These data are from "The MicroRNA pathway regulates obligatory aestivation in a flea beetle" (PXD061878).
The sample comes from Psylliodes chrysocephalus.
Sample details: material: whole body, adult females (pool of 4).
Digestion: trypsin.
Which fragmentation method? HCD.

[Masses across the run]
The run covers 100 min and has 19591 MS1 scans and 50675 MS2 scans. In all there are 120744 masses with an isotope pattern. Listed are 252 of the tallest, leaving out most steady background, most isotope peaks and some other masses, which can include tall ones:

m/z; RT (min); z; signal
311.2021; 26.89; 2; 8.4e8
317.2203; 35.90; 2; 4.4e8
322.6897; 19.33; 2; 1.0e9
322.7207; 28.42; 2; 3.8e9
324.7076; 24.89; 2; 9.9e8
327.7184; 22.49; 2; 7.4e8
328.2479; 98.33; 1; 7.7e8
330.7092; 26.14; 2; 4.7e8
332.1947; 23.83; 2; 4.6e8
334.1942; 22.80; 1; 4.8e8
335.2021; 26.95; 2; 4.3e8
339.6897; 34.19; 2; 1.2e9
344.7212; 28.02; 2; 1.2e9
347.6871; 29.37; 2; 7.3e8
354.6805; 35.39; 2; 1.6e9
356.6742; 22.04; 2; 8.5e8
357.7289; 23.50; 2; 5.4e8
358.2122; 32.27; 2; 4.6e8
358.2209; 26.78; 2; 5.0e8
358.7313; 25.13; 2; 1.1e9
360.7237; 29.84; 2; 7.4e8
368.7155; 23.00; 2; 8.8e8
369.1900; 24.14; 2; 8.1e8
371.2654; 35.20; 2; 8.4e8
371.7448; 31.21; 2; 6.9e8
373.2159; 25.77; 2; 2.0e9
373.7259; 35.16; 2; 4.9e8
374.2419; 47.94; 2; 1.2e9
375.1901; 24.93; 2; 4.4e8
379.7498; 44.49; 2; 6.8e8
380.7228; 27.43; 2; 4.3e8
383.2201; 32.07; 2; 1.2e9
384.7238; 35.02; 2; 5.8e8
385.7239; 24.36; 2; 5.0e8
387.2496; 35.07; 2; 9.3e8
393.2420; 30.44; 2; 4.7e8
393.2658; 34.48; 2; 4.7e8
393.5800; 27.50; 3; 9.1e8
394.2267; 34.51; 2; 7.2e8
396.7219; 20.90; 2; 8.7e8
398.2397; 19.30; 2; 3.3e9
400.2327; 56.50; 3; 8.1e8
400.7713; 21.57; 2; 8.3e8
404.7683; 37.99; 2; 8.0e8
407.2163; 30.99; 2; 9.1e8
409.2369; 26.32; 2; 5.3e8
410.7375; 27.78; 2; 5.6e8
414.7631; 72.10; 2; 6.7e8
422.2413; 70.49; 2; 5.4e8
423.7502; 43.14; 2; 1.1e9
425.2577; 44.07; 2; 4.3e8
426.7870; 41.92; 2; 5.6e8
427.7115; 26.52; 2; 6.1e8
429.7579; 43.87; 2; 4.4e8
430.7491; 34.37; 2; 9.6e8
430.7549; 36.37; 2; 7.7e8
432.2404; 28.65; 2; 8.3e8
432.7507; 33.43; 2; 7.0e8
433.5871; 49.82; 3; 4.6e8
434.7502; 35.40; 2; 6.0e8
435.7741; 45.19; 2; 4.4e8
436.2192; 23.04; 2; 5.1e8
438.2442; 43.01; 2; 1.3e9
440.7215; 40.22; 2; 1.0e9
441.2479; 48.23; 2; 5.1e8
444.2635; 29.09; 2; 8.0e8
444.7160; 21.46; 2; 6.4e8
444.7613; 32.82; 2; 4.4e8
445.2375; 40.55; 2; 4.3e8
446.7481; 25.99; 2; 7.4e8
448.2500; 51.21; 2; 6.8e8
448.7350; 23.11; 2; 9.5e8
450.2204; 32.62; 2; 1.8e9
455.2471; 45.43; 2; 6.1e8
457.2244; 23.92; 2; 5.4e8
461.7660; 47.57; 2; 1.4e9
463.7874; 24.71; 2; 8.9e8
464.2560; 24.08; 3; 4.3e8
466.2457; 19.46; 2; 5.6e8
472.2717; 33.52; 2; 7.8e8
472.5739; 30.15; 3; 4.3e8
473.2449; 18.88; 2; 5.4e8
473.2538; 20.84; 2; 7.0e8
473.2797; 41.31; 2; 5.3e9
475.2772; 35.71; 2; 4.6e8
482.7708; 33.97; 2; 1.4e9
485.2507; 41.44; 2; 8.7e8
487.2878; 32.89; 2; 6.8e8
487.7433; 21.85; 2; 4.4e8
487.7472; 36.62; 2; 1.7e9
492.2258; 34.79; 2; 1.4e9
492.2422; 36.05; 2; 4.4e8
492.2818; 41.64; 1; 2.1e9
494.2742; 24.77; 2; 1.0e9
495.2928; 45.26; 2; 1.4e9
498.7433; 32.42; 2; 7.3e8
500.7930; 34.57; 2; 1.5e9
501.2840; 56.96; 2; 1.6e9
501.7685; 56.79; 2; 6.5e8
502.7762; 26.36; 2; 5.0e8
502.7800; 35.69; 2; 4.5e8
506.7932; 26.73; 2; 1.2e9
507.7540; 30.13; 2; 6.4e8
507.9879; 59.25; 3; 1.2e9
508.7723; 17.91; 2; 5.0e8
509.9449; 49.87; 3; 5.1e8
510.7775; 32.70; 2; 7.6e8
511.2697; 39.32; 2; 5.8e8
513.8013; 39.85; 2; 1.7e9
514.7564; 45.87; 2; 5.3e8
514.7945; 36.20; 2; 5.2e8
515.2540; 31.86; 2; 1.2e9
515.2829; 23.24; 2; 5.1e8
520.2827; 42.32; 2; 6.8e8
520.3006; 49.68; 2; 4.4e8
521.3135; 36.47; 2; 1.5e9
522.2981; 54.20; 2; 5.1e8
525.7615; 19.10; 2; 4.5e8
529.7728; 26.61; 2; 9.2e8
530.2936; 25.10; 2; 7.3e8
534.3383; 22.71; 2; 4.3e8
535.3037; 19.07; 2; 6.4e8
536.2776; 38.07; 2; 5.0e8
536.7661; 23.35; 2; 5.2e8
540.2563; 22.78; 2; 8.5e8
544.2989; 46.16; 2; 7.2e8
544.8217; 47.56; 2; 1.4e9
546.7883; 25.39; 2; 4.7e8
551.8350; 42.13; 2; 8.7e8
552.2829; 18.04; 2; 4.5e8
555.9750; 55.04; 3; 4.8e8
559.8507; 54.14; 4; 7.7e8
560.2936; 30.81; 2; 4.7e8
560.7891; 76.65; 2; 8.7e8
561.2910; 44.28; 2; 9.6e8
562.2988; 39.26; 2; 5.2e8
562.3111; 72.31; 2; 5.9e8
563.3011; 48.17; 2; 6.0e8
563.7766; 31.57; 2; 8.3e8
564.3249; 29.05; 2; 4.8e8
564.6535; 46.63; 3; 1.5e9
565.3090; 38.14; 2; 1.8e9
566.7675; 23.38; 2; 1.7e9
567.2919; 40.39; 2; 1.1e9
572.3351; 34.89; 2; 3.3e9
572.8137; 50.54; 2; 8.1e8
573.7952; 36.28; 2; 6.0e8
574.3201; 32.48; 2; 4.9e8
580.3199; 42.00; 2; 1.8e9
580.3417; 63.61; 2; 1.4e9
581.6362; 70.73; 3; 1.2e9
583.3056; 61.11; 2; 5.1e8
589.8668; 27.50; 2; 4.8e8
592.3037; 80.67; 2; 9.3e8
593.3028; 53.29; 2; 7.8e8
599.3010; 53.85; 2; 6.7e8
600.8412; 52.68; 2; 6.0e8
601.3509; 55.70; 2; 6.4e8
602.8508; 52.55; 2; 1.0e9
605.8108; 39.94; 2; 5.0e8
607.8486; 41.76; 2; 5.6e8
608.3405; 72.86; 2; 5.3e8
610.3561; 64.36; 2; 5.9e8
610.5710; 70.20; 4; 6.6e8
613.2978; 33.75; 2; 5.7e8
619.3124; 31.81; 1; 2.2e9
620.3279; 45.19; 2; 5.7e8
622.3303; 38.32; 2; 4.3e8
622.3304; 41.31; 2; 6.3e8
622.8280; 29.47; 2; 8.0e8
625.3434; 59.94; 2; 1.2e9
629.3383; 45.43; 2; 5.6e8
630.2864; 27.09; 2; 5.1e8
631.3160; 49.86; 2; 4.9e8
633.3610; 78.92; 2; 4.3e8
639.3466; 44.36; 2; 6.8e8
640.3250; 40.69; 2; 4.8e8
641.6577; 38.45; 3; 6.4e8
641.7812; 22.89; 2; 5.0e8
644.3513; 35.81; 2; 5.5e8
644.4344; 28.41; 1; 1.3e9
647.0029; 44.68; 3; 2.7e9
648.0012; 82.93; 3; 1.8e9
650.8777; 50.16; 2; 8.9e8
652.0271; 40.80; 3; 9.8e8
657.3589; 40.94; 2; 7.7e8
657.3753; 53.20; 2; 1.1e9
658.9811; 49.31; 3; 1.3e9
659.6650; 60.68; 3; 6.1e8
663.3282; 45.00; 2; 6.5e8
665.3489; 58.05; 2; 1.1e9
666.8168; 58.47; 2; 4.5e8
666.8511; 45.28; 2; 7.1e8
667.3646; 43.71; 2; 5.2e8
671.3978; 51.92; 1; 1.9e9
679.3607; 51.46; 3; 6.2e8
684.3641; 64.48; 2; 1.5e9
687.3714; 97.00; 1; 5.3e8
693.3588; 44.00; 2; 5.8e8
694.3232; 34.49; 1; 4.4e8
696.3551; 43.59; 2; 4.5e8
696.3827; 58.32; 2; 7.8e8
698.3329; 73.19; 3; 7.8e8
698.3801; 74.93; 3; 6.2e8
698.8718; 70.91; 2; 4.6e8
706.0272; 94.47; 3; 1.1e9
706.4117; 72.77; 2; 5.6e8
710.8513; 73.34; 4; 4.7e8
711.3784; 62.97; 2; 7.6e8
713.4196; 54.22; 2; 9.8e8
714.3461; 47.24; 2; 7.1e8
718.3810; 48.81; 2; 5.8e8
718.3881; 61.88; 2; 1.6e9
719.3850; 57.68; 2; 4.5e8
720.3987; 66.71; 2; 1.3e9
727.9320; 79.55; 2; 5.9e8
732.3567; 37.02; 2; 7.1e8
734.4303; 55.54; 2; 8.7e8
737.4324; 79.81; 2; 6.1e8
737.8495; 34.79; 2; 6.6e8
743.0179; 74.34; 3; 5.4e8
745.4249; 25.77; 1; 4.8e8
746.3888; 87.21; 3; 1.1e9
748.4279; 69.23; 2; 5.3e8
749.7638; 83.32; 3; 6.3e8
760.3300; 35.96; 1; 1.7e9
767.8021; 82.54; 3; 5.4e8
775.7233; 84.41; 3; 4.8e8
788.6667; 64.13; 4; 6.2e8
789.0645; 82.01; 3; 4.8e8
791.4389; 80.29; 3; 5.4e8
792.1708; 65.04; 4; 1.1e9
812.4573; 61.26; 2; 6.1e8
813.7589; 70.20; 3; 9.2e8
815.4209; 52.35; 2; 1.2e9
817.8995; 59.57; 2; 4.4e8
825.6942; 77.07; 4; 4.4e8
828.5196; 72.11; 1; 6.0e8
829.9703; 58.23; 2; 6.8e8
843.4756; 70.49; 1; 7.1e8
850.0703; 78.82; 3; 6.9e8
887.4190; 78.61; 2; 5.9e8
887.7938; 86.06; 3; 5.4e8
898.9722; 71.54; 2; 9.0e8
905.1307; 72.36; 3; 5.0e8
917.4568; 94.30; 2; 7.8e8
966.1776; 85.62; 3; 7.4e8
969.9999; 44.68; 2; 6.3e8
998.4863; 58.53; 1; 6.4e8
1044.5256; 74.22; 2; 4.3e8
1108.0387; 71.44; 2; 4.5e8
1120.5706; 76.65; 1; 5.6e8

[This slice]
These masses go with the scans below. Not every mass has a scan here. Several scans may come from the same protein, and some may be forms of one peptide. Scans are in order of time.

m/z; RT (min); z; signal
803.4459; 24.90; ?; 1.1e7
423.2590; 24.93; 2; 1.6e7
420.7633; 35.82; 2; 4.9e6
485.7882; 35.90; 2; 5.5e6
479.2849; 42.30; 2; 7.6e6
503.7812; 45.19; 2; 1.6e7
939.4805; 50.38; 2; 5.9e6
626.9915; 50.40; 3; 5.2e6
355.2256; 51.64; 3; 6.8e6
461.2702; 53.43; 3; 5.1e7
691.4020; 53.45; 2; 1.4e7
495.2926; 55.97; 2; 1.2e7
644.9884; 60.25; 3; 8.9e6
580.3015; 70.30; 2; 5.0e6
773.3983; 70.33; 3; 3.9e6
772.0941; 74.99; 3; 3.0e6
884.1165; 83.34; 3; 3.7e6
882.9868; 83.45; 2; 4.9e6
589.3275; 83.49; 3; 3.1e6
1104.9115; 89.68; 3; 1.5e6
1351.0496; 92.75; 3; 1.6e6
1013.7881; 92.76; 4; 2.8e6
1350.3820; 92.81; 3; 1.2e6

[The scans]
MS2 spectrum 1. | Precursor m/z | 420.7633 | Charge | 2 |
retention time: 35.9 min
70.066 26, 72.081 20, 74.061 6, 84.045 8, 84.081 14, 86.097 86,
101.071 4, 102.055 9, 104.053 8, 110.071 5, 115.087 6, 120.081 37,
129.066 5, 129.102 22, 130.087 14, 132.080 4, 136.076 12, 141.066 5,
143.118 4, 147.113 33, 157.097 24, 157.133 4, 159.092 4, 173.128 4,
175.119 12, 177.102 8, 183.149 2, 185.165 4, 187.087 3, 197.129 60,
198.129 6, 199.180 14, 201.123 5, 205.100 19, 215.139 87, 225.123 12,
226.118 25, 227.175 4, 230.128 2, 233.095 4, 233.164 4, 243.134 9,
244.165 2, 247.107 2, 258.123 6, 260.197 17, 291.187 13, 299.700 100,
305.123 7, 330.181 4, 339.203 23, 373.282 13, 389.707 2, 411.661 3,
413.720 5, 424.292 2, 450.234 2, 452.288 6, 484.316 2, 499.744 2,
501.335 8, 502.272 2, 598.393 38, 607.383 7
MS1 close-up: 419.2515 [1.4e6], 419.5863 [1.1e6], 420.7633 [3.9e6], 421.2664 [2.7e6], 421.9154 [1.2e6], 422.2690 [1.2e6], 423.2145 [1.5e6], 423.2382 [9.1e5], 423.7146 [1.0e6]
Proposed peptides: {"ELPQILK": 0.80}
Assignments:
imm. P	70.066
imm. E-18	84.045
imm. K-17	84.081
imm. L/I	86.097
imm. Q	101.071
a1	102.055
y1-18	129.102
y1-17	130.087
y1	147.113
int IL-28	199.180
a2	215.139
b2-18	225.123
int PQ	226.118
int IL	227.175
b2	243.134
y2	260.197
y5-17^2+	291.187
y5^2+	299.700
int LPQ	339.203
y3	373.282
b4-18	450.234
int LPQI	452.288
y4-17	484.316
y4	501.335
y5	598.393

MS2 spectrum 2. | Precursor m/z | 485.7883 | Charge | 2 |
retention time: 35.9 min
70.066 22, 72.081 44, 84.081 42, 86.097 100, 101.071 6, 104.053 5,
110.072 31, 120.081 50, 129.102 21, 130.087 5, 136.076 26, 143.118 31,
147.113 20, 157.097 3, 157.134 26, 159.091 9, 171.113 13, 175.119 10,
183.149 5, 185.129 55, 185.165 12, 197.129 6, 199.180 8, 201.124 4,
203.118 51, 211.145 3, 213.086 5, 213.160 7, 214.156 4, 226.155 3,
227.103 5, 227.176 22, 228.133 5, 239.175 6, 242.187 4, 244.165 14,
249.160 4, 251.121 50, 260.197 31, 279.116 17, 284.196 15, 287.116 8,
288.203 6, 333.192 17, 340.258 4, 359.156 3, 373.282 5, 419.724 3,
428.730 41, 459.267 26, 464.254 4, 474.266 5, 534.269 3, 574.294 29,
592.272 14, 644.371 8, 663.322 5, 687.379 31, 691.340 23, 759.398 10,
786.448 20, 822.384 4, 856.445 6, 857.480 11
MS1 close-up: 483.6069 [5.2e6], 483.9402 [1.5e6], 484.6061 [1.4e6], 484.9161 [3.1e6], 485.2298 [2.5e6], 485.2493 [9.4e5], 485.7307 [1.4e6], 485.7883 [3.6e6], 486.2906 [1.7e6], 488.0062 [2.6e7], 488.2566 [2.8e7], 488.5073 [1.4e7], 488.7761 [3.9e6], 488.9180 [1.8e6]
Proposed peptides: {"IAVLDGINR": 0.99}
Assignments:
imm. V	72.081
imm. L/I	86.097
a2	157.134
y1	175.119
b2	185.129
b3	284.196
y4	459.267
y5	574.294
y6	687.379
y7	786.448
y8	857.480

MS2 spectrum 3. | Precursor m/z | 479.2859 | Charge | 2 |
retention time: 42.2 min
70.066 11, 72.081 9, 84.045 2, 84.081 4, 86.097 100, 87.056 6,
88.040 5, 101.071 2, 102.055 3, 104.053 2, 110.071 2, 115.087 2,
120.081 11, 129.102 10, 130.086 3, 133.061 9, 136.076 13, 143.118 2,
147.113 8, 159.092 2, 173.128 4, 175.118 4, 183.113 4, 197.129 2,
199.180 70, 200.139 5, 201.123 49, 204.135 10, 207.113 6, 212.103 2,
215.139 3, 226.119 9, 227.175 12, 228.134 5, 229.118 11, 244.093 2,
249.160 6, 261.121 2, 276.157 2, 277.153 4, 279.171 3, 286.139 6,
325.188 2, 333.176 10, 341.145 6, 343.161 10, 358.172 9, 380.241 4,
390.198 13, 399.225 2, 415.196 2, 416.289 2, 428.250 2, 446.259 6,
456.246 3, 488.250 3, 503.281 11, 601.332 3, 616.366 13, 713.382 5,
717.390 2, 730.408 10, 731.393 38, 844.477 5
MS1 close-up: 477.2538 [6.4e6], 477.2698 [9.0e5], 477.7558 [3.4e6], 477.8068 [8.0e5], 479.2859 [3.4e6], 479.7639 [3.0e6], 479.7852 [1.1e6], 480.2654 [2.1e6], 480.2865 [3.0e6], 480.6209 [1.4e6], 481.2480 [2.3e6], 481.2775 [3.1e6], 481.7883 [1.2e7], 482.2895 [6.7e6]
Proposed peptides: {"LIDGLLGEK": 0.99}
Assignments:
imm. E-18	84.045
imm. K-17	84.081
imm. L/I	86.097
imm. D	88.040
imm. E	102.055
y1-18	129.102
y1-17	130.086
y1	147.113
a2	199.180
int ID-28	201.123
b2	227.175
int ID	229.118
y2	276.157
int IDG	286.139
y3	333.176
b4	399.225
y4-18	428.250
y4	446.259
y6	616.366
y7-18	713.382
y7	731.393
y8	844.477

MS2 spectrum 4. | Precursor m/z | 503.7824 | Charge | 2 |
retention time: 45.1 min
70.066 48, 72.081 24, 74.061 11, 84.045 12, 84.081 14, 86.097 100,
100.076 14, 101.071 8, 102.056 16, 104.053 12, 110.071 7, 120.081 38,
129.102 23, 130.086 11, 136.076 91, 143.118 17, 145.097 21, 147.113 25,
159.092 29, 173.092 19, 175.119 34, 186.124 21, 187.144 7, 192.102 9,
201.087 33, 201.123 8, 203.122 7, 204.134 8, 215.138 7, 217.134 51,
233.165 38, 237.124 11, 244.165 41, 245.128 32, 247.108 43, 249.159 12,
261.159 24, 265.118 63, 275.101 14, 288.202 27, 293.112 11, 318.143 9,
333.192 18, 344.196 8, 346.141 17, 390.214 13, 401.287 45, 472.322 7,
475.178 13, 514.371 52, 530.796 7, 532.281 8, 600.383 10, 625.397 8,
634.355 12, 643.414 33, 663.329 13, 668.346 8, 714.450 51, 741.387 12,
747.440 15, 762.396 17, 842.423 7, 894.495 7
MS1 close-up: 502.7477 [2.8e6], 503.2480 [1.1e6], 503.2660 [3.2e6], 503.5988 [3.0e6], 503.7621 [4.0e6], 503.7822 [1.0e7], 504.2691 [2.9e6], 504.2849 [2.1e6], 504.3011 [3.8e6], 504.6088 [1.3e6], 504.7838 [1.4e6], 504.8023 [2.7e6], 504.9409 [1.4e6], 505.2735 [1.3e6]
Proposed peptides: {"EYAELLLR": 0.99}
Assignments:
imm. E-18	84.045
imm. L/I	86.097
a1	102.056
imm. Y	136.076
int AE-28	173.092
y1	175.119
int AE	201.087
a2	265.118
b2-18	275.101
y2	288.202
b2	293.112
b3-18	346.141
y3	401.287
b4-18	475.178
y4	514.371
y5-18	625.397
y5	643.414
y6	714.450

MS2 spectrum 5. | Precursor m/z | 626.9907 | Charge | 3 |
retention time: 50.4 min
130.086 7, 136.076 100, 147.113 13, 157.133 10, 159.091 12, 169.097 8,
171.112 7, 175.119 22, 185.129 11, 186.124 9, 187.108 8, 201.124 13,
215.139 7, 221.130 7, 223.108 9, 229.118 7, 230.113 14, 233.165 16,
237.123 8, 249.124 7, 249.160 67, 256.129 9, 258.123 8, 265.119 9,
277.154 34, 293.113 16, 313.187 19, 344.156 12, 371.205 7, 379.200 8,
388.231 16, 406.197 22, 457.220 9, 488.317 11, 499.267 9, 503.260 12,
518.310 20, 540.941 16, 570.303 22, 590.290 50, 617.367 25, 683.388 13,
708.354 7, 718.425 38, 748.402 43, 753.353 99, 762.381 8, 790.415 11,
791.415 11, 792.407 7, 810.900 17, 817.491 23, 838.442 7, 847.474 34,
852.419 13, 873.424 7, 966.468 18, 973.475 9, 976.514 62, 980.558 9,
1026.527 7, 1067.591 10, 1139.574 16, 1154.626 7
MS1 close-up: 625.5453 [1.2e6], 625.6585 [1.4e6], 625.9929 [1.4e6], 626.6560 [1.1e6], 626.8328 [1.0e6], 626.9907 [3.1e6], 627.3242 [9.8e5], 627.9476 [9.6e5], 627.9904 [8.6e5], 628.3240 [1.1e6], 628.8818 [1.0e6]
Proposed peptides: {"LAQWAITQNVYSDNVR as its M+1 isotope": 0.99}
Assignments:
imm. Y	136.076
a2	157.133
imm. W	159.091
y1	175.119
b2	185.129
b3	313.187
int TQN	344.156
y3-17	371.205
y3	388.231
int AQWA	457.220
b4	499.267
y4	503.260
b5	570.303
y5	590.290
b6	683.388
y6	753.353
y7	852.419
y8	966.468

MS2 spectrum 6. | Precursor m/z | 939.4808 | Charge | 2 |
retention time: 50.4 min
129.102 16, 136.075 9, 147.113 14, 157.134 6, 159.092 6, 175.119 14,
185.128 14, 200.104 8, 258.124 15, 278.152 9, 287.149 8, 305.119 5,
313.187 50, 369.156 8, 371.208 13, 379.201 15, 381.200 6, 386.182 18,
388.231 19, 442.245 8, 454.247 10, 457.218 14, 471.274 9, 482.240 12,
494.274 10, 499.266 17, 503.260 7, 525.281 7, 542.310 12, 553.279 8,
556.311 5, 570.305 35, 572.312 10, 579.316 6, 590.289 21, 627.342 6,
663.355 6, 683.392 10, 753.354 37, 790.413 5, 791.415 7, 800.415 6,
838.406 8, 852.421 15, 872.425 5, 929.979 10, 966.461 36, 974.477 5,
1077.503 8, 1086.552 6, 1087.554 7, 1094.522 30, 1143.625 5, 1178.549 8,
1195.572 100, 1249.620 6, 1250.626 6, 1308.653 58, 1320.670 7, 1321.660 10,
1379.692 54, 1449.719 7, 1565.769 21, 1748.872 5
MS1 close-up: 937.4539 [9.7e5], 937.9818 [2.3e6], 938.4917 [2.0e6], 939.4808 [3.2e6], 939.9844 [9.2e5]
Proposed peptides: {"LAQWAITQNVYSDNVR": 0.99}
Assignments:
imm. Y	136.075
a2	157.134
imm. W	159.092
y1	175.119
b2	185.128
int AQ	200.104
int WA	258.124
b3	313.187
int WAI	371.208
int AQW	386.182
y3	388.231
int AQWA	457.218
a4	471.274
b4-17	482.240
b4	499.266
y4	503.260
a5	542.310
b5-17	553.279
b5	570.305
y5	590.289
b6	683.392
y6	753.354
y14-18^2+	838.406
y7	852.421
y8	966.461
y9-17	1077.503
y9	1094.522
y10-17	1178.549
y10	1195.572
y11	1308.653
y12	1379.692
y13	1565.769

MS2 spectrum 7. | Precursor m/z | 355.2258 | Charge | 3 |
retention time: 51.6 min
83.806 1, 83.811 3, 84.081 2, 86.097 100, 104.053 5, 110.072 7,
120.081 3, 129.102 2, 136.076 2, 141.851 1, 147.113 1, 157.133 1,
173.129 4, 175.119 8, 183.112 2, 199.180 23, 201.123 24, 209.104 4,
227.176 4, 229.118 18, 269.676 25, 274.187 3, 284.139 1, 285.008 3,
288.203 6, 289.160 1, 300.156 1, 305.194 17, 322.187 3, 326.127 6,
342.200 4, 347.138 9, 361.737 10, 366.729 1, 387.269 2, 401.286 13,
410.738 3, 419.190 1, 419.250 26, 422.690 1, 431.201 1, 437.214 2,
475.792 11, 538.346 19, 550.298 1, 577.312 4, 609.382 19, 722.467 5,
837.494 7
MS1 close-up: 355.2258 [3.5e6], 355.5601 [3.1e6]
Proposed peptides: {"IIDLAHILR": 0.99}
Assignments:
imm. L/I	86.097
imm. H	110.072
y1	175.119
a2	199.180
int ID-28	201.123
int AH	209.104
b2	227.176
int ID	229.118
y4^2+	269.676
y2	288.203
int DLA	300.156
y5^2+	305.194
int LAH	322.187
b3	342.200
y6^2+	361.737
y3	401.286
y7-17^2+	410.738
y7^2+	419.250
int DLAH	437.214
y8^2+	475.792
y4	538.346
y5	609.382
y6	722.467
y7	837.494

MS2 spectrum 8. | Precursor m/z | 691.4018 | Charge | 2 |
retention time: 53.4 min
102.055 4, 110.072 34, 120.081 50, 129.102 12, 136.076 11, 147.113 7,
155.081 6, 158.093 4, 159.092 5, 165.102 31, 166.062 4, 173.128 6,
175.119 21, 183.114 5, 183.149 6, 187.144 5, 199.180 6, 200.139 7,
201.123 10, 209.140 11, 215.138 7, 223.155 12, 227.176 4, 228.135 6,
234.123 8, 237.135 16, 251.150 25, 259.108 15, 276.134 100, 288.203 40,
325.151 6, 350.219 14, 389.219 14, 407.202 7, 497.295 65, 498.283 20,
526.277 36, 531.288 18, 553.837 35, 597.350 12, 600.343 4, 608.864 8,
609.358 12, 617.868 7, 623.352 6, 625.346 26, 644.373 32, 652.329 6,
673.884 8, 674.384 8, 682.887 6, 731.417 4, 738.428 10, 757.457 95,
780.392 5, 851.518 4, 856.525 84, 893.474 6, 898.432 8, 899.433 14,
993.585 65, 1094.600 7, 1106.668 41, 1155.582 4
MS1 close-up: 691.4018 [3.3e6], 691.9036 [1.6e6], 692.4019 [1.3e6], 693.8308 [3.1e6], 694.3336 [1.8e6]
Proposed peptides: {"FQLHVLLNELR": 0.99}
Assignments:
imm. E	102.055
imm. H	110.072
imm. F	120.081
y1-17	158.093
y1	175.119
int LL-28	199.180
int LN-28	200.139
int HV-28	209.140
int LH-28	223.155
int LL	227.176
int LN	228.135
int HV	237.135
int LH	251.150
b2-17	259.108
b2	276.134
y2	288.203
int LHV	350.219
b3	389.219
y8^2+	497.295
a4	498.283
b4	526.277
y4	531.288
y9^2+	553.837
a5	597.350
y10-18^2+	608.864
y10-17^2+	609.358
y10^2+	617.868
b5	625.346
y5	644.373
p-17^2+	682.887
b6	738.428
y6	757.457
b7	851.518
y7	856.525
y8	993.585
b9	1094.600
y9	1106.668

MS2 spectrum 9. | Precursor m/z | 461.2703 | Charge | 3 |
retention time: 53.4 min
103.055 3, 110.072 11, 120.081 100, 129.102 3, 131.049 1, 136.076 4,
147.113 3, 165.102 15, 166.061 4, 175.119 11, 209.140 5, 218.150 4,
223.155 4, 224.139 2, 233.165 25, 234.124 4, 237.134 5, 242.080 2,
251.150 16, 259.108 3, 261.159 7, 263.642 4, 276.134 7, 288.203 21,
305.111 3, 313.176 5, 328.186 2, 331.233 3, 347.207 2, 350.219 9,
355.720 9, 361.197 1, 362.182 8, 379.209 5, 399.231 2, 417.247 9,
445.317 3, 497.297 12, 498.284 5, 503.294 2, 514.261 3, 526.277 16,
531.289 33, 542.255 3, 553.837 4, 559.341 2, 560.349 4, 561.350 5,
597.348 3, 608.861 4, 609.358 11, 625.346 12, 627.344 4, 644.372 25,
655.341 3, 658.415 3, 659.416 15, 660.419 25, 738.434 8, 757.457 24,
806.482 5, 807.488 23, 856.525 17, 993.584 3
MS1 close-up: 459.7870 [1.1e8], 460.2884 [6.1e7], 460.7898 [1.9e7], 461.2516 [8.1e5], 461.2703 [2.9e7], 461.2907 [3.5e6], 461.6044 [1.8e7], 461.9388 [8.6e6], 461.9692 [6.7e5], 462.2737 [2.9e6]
Same neutral mass as scan 8, at another charge and at about the same time. Shared peaks include scan 8's y2, y4, y5, y6, y7, y8, y8^2+ and y9^2+.
Proposed peptides: {"FQLHVLLNELR": 0.99}
Assignments:
imm. H	110.072
imm. F	120.081
y1	175.119
int HV-28	209.140
int LH-28	223.155
int HV	237.134
int LH	251.150
b2-17	259.108
b4^2+	263.642
b2	276.134
y2	288.203
b5^2+	313.176
int LHV	350.219
int QLH	379.209
y3-18	399.231
y3	417.247
y8^2+	497.297
a4	498.284
y4-17	514.261
b4	526.277
y4	531.289
y9^2+	553.837
a5	597.348
y10-18^2+	608.861
y10-17^2+	609.358
b5	625.346
y5-17	627.344
y5	644.372
b6	738.434
y6	757.457
y7	856.525
y8	993.584

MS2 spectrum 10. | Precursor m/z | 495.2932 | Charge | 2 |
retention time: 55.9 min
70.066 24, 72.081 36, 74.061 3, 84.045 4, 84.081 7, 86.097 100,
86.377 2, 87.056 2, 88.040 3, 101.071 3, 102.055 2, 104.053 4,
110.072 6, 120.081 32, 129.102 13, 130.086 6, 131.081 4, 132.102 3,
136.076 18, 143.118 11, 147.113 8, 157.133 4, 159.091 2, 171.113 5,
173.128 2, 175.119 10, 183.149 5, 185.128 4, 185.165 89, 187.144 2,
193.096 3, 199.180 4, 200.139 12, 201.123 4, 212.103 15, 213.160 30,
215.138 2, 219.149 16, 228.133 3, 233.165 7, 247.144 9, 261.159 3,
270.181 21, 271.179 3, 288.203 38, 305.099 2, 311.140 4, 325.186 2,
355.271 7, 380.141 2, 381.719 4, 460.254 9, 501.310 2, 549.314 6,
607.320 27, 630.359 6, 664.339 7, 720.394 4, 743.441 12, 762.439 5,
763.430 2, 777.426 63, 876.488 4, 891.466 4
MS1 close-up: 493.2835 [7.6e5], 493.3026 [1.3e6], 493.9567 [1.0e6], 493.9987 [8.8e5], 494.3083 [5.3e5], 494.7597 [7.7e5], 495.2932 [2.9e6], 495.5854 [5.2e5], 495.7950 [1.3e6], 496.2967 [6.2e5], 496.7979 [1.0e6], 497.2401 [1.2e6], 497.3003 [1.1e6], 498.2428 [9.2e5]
Proposed peptides: {"LVGIFGDLR": 0.99}
Assignments:
imm. V	72.081
imm. L/I	86.097
imm. D	88.040
imm. F	120.081
int GI-28	143.118
int GI	171.113
y1	175.119
a2	185.165
b2	213.160
int IF-28	233.165
int IF	261.159
b3	270.181
y2-17	271.179
y2	288.203
y4	460.254
y5	607.320
y7	777.426
y8	876.488

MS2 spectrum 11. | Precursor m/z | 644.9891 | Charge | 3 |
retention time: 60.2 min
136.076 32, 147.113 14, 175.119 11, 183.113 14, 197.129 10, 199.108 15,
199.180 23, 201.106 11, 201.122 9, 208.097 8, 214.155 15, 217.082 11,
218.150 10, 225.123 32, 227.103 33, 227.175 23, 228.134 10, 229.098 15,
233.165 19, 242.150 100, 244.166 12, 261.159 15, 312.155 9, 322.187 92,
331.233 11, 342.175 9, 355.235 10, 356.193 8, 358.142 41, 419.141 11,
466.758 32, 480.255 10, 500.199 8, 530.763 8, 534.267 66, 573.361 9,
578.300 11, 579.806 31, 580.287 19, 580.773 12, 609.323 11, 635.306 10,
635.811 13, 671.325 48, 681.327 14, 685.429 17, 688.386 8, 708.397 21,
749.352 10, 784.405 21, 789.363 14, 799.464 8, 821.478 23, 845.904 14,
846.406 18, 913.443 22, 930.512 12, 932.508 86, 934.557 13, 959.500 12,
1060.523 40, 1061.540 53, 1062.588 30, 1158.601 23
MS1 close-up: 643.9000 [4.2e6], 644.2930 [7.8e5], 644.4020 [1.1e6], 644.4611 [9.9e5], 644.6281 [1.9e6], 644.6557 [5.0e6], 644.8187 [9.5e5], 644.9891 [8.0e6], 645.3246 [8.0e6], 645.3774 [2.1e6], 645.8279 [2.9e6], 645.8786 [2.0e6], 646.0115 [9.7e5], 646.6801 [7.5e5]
Proposed peptides: {"IQLSESDVFEIHPDFR as its M+1 isotope": 0.99}
Assignments:
y1	175.119
a2	214.155
b2-17	225.123
b2	242.150
y2	322.187
b3	355.235
int SESD	419.141
y8^2+	530.763
y4	534.267
y5	671.325
y11^2+	681.327
y6	784.405
y13^2+	789.363
y14^2+	845.904
y14^2+ isotope	846.406
y7	913.443
y8	1060.523

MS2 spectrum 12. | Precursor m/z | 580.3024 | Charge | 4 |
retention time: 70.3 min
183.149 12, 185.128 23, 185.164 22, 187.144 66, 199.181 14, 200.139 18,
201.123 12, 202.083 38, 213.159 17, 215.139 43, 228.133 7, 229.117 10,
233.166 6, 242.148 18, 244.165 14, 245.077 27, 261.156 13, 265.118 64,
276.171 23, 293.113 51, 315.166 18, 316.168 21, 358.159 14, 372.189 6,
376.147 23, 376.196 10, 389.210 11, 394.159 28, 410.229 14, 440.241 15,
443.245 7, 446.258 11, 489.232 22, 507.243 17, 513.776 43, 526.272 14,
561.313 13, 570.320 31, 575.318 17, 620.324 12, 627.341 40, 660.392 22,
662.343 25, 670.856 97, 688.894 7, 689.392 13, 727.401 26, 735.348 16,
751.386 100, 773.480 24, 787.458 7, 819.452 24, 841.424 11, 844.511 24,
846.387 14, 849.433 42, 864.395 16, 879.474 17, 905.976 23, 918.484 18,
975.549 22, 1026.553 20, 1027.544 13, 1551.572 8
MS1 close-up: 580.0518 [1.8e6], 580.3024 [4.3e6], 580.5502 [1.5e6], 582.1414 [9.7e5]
Proposed peptides: {"YETLIDELSNIFKPQHQNK as its M+1 isotope": 0.99}
Assignments:
int TL-28	187.144
int NI-28	200.139
int LS	201.123
int SN	202.083
int TL	215.139
int NI	228.133
int ID	229.117
int DE	245.077
y2	261.156
a2	265.118
int FK	276.171
b2	293.113
int LSN	315.166
int IDE	358.159
y3-17	372.189
b3-18	376.147
y6^2+	376.196
y3	389.210
b3	394.159
y7^2+	440.241
b4-18	489.232
b4	507.243
y8^2+	513.776
y4	526.272
y9^2+	570.320
b5	620.324
y10^2+	627.341
y11-17^2+	662.343
y11^2+	670.856
y12^2+	727.401
b6	735.348
y6	751.386
b7-18	846.387
y14^2+	849.433
b7	864.395
y7	879.474
y15^2+	905.976
y8	1026.553

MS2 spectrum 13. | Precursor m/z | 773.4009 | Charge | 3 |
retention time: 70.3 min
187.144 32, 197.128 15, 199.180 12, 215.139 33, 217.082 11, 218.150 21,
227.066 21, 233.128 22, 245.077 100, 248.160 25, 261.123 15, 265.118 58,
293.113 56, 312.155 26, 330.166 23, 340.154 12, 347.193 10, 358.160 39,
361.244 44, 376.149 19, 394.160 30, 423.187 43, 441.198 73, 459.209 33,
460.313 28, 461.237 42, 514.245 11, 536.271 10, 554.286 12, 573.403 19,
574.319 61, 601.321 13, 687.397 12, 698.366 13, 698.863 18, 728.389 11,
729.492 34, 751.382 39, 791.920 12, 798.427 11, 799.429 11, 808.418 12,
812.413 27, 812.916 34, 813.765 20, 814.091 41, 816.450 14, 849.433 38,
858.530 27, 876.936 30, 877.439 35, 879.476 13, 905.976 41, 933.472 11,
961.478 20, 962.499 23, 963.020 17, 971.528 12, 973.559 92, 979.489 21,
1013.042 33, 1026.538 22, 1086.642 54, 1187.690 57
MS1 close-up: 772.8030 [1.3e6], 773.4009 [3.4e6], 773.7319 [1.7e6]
Proposed peptides: {"YETLIDELSNIFKPQHQNK as its M+1 isotope": 0.90}
Assignments:
a2	265.118
b2	293.113
b3-18	376.149
b3	394.160
y6	751.382
y13^2+	791.920
y14^2+	849.433
y7	879.476
y15^2+	905.976
y17^2+	1013.042
y8	1026.538

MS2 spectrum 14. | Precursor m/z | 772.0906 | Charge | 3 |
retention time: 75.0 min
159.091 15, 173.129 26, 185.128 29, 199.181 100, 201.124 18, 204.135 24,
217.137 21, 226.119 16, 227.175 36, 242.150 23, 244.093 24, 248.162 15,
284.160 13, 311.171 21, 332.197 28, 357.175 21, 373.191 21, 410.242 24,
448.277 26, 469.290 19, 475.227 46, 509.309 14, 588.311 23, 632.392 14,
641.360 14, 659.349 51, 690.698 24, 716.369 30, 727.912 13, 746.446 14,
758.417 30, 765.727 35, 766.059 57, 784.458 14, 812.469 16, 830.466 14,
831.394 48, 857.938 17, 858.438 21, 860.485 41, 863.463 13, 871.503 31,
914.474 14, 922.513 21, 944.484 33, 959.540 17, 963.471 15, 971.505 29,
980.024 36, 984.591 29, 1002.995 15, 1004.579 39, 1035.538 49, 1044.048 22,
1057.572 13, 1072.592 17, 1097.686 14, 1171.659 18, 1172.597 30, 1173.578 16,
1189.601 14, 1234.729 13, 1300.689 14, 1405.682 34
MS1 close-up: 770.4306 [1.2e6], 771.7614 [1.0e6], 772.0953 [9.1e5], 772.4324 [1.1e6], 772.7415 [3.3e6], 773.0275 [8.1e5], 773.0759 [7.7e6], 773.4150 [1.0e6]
Proposed peptides: {"LLQDFELGYHLLLVGNQGVGK as its M+1 isotope": 0.99}
Assignments:
a2	199.181
y2	204.135
b2	227.175
y7	659.349
y14^2+	727.912
y8	758.417
y15^2+	784.458
y9	871.503
y17^2+	922.513
y18-17^2+	971.505
y18^2+	980.024
y10	984.591
y19-17^2+	1035.538
y19^2+	1044.048
y12	1234.729

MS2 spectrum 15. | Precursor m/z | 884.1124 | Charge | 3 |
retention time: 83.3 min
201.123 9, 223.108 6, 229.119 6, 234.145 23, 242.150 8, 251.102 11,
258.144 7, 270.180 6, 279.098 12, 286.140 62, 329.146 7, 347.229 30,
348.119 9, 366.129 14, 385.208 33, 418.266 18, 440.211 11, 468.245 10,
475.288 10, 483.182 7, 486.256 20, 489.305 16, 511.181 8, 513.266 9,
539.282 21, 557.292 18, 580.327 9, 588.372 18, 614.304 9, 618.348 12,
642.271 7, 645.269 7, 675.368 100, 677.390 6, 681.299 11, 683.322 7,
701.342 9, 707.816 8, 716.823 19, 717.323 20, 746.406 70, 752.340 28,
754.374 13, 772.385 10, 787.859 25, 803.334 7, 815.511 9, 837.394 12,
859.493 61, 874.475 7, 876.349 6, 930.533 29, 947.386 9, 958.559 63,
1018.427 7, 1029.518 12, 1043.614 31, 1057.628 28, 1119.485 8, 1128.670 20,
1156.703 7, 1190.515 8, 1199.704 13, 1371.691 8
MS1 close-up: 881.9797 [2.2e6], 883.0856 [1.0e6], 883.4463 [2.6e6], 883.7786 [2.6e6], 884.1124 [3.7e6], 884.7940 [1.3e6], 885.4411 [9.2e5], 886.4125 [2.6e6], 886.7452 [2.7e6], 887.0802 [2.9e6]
Proposed peptides: {"YDSYIETTYQNNLLDNILQTVK as its M+2 isotope": 0.85}
Assignments:
a2	251.102
b2	279.098
y3	347.229
b3-18	348.119
b3	366.129
y4	475.288
b4-18	511.181
y5	588.372
b5	642.271
y7	815.511
y8	930.533
y9	1043.614
y10	1156.703

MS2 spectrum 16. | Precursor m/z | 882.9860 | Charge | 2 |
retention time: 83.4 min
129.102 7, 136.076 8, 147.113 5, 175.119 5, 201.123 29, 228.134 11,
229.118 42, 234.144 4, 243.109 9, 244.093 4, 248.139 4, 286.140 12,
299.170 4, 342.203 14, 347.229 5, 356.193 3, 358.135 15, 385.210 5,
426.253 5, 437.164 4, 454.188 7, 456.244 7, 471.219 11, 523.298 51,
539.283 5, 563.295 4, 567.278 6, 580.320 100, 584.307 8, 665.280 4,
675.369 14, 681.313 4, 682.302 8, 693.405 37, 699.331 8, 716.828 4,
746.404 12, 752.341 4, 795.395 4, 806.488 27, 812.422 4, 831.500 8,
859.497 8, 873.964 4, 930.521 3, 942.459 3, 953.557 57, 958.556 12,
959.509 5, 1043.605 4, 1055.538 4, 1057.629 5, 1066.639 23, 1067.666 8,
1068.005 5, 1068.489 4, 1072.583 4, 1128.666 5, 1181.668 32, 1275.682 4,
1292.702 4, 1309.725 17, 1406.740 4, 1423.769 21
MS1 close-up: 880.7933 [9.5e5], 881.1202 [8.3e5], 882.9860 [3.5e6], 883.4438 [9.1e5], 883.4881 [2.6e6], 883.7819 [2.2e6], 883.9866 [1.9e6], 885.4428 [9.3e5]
Proposed peptides: {"DLLNQDIFLLGPPGPR": 0.99}
Assignments:
y1	175.119
a2	201.123
int LN	228.134
b2	229.118
int NQ	243.109
int QD	244.093
b3	342.203
int LNQ	356.193
int NQD	358.135
b4	456.244
int LNQD	471.219
y5	523.298
y6-17	563.295
b5-17	567.278
y6	580.320
b5	584.307
b6-17	682.302
y7	693.405
b6	699.331
b7-17	795.395
y8	806.488
b7	812.422
b8-17	942.459
y9	953.557
b9-17	1055.538
y10	1066.639
y11	1181.668
y12-17	1292.702
y12	1309.725
y13-17	1406.740
y13	1423.769

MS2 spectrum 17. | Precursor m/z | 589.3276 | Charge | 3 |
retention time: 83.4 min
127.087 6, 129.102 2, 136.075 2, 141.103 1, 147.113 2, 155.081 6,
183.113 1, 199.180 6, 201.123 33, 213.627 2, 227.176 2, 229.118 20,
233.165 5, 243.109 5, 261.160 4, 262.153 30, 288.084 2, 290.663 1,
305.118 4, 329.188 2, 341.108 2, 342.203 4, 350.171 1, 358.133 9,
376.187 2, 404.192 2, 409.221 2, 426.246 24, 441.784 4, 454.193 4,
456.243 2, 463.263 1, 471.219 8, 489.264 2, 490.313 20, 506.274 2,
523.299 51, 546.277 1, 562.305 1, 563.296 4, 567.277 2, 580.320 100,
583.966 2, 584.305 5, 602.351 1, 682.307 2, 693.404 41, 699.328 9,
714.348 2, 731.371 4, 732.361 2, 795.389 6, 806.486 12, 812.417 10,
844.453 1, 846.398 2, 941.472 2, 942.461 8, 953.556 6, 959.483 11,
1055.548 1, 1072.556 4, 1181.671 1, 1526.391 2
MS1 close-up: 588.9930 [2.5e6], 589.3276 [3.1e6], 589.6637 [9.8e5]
Proposed peptides: {"DLLNQDIFLLGPPGPR as its M+1 isotope": 0.99}
Assignments:
int GP-28	127.087
int GP	155.081
int LL-28	199.180
a2	201.123
y4^2+	213.627
int LL	227.176
b2	229.118
int IF-28	233.165
int NQ	243.109
int IF	261.160
y5^2+	262.153
y6^2+	290.663
y3	329.188
b3	342.203
int NQD	358.133
int DIF	376.187
y4-17	409.221
y4	426.246
b4	456.243
int LNQD	471.219
y5-17	506.274
y5	523.299
y6-17	563.296
b5-17	567.277
y6	580.320
b5	584.305
b6-17	682.307
y7	693.404
b6	699.328
b7-17	795.389
y8	806.486
b7	812.417
b8-18	941.472
b8-17	942.461
y9	953.556
b8	959.483
b9-17	1055.548
b9	1072.556
y11	1181.671

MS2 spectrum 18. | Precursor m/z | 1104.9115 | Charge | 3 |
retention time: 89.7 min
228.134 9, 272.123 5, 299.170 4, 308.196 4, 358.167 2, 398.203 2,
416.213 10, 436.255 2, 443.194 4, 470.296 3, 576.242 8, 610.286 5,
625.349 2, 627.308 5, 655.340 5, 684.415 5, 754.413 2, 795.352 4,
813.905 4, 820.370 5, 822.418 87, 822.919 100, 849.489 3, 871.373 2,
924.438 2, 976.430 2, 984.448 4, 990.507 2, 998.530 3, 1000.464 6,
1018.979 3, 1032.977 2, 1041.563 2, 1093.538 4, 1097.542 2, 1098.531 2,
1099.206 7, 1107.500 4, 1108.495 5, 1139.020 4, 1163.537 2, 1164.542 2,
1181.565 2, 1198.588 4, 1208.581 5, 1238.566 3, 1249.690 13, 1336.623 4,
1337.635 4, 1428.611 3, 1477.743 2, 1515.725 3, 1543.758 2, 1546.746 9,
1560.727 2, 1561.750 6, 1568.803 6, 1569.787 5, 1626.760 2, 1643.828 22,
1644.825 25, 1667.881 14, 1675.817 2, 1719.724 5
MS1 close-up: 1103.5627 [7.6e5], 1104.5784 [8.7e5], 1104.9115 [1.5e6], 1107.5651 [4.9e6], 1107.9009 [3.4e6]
Proposed peptides: {"DGVQNLEDLLTKLEVPPIQDEDLNTNFLK as its M+2 isotope": 0.90}
Assignments:
int VQ	228.134
b3	272.123
int PPI	308.196
int PPIQ	436.255
int KLEV	470.296
b6-17	610.286
b6	627.308
b12-17^2+	655.340
y14-17^2+	813.905
y14^2+	822.418
y14^2+ isotope	822.919
y7	849.489
b8	871.373
b9	984.448
y9	1093.538
b10	1097.542
b11-17	1181.565
b11	1198.588
y10	1208.581
y11	1336.623
y11 isotope	1337.635
y13	1546.746
b14	1568.803
y14	1643.828
y14 isotope	1644.825
b15	1667.881

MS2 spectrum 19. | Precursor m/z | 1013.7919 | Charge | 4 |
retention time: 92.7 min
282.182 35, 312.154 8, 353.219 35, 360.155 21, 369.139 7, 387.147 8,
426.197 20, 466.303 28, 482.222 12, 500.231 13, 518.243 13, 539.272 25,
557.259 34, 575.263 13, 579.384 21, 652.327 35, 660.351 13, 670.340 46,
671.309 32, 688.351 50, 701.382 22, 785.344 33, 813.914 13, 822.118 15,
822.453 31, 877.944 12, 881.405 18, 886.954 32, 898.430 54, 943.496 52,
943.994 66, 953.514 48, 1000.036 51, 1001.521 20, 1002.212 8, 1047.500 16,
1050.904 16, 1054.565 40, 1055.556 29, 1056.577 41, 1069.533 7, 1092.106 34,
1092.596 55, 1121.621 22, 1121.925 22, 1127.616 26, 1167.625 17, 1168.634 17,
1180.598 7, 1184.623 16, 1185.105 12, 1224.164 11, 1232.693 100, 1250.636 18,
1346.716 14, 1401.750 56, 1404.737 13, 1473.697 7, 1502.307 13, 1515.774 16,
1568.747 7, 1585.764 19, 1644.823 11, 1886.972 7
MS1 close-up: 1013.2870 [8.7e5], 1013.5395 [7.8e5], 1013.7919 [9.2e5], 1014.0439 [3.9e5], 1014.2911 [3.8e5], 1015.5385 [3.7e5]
Proposed peptides: {"ESSTLGLPDFPVDNLPLAALILEQNPHLTPYEIIYR as its M+3 isotope": 0.80, "ESSTLGLPDFPVDN(+0.98)LPLAALILEQNPHLTPYEIIYR as its M+2 isotope": 0.10}
Assignments (first sequence):
int PLA	282.182
int PVD	312.154
int PLAA	353.219
int PDF	360.155
b4-18	387.147
int PVDN	426.197
int PLAAL	466.303
b5-18	500.231
b5	518.243
b6-18	557.259
b6	575.263
int PLAALI	579.384
b7-18	670.340
b7	688.351
y11^2+	701.382
y13-17^2+	813.914
y21^3+	822.118
y21^3+ isotope	822.453
y14-18^2+	877.944
y14^2+	886.954
y15^2+	943.496
y15^2+ isotope	943.994
y7	953.514
y16^2+	1000.036
b10	1047.500
y8	1054.565
y17^2+	1056.577
y18^2+	1092.106
y19^2+	1127.616
y9	1167.625
y9 isotope	1168.634
y21-17^2+	1224.164
y21^2+	1232.693
y11	1401.750
y12	1515.774
b15-17	1568.747
b15	1585.764

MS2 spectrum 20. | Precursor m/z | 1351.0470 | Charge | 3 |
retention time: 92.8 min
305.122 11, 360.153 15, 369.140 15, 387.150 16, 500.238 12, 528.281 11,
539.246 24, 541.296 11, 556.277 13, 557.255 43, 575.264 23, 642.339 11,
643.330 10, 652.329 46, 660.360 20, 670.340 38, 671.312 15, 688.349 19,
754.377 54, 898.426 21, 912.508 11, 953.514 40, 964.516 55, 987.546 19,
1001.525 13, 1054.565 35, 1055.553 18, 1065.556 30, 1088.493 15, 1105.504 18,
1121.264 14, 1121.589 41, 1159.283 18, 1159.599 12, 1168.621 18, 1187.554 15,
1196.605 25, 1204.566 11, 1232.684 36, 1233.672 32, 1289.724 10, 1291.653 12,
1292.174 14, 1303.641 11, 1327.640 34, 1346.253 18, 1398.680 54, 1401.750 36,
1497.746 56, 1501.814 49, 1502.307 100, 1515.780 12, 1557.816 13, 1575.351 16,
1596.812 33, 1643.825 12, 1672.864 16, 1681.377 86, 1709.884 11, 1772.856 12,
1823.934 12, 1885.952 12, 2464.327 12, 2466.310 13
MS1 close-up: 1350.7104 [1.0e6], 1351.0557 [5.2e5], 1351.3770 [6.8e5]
Proposed peptides: {"ESSTLGLPDFPVDNLPLAALILEQNPHLTPYEIIYR as its M+2 isotope": 0.90}
Assignments:
int PDF	360.153
b4-18	387.150
b5-18	500.238
int PDFPV	556.277
b6-18	557.255
b6	575.264
b7-18	670.340
b7	688.349
y7	953.514
y8	1054.565
y21^2+	1232.684
y23^2+	1346.253
y11	1401.750
y26^2+	1501.814
y26^2+ isotope	1502.307
y12	1515.780
y27^2+	1575.351
y13	1643.825
y29-17^2+	1672.864
y29^2+	1681.377
y15	1885.952
y21	2464.327

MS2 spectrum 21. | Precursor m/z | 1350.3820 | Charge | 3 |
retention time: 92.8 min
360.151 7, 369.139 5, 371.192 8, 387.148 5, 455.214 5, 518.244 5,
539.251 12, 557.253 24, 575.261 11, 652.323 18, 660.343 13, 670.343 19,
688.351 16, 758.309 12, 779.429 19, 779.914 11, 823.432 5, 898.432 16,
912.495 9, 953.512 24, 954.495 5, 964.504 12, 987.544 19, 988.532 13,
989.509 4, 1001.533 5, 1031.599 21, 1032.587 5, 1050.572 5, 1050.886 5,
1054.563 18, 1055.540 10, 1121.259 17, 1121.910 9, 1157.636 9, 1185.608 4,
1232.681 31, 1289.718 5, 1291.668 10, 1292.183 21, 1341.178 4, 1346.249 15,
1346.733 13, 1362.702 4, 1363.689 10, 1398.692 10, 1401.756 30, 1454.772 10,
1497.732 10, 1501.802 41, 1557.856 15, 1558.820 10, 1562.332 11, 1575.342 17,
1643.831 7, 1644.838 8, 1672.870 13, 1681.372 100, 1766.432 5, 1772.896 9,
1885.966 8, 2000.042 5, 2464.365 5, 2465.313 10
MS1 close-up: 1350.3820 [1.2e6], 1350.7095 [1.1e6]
Proposed peptides: {"ESSTLGLPDFPVDNLPLAALILEQNPHLTPYEIIYR": 0.90}
Assignments:
int PDF	360.151
int LEQ	371.192
b4-18	387.148
b5	518.244
b6-18	557.253
b6	575.261
b7-18	670.343
b7	688.351
y7	953.512
y8	1054.563
y21^2+	1232.681
y23^2+	1346.249
y11	1401.756
y26^2+	1501.802
y27^2+	1575.342
y13	1643.831
y13 isotope	1644.838
y29-17^2+	1672.870
y29^2+	1681.372
y31^2+	1766.432
y14	1772.896
y15	1885.966
y21	2464.365

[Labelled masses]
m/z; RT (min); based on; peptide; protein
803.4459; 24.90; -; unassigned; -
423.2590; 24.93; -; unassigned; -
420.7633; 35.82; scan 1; ELPQILK (uncertain); von Willebrand factor A domain-containing protein 8 (A0A9P0GGN8), if the peptide is right
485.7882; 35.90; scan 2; IAVLDGINR; von Willebrand factor A domain-containing protein 8 (A0A9P0GGN8)
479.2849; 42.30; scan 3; LIDGLLGEK; von Willebrand factor A domain-containing protein 8 (A0A9P0GGN8)
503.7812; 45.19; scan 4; EYAELLLR; AMP deaminase (A0A9P0D8Z4)
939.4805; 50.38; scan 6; LAQWAITQNVYSDNVR; AMP deaminase (A0A9P0D8Z4)
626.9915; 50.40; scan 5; LAQWAITQNVYSDNVR as its M+1 isotope; AMP deaminase (A0A9P0D8Z4)
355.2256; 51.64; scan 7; IIDLAHILR; von Willebrand factor A domain-containing protein 8 (A0A9P0GGN8)
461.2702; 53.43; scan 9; FQLHVLLNELR; AMP deaminase (A0A9P0D8Z4)
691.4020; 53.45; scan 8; FQLHVLLNELR; AMP deaminase (A0A9P0D8Z4)
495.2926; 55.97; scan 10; LVGIFGDLR; von Willebrand factor A domain-containing protein 8 (A0A9P0GGN8)
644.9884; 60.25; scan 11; IQLSESDVFEIHPDFR as its M+1 isotope; von Willebrand factor A domain-containing protein 8 (A0A9P0GGN8)
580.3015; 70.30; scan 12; YETLIDELSNIFKPQHQNK as its M+1 isotope; AMP deaminase (A0A9P0D8Z4)
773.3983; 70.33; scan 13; YETLIDELSNIFKPQHQNK as its M+1 isotope; AMP deaminase (A0A9P0D8Z4)
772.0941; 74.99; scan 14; LLQDFELGYHLLLVGNQGVGK as its M+1 isotope; von Willebrand factor A domain-containing protein 8 (A0A9P0GGN8)
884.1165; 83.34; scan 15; YDSYIETTYQNNLLDNILQTVK as its M+2 isotope; von Willebrand factor A domain-containing protein 8 (A0A9P0GGN8)
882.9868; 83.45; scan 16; DLLNQDIFLLGPPGPR; von Willebrand factor A domain-containing protein 8 (A0A9P0GGN8)
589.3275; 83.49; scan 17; DLLNQDIFLLGPPGPR as its M+1 isotope; von Willebrand factor A domain-containing protein 8 (A0A9P0GGN8)
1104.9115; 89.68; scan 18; DGVQNLEDLLTKLEVPPIQDEDLNTNFLK as its M+2 isotope; von Willebrand factor A domain-containing protein 8 (A0A9P0GGN8)
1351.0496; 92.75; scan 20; ESSTLGLPDFPVDNLPLAALILEQNPHLTPYEIIYR as its M+2 isotope; von Willebrand factor A domain-containing protein 8 (A0A9P0GGN8)
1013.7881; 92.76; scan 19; ESSTLGLPDFPVDNLPLAALILEQNPHLTPYEIIYR as its M+3 isotope (uncertain); von Willebrand factor A domain-containing protein 8 (A0A9P0GGN8)
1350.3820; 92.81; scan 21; ESSTLGLPDFPVDNLPLAALILEQNPHLTPYEIIYR; von Willebrand factor A domain-containing protein 8 (A0A9P0GGN8)

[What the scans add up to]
- Scans 2, 3, 7, 10, 11, 14, 15, 16, 17, 18, 19, 20 and 21: 10 peptides of von Willebrand factor A domain-containing protein 8 (PSYICH_LOCUS13391, A0A9P0GGN8). These scans cover residues 79-94, 283-318, 328-356, 371-392, 463-471, 515-530, 588-596, 714-734, 902-910 and 1140-1148 of its 1360 residues. Scan 1 may belong here too.
- Scans 4, 5, 6, 8, 9, 12 and 13: 4 peptides of AMP deaminase (PSYICH_LOCUS11992, A0A9P0D8Z4). These scans cover residues 190-197, 260-270, 428-443 and 719-737 of its 742 residues.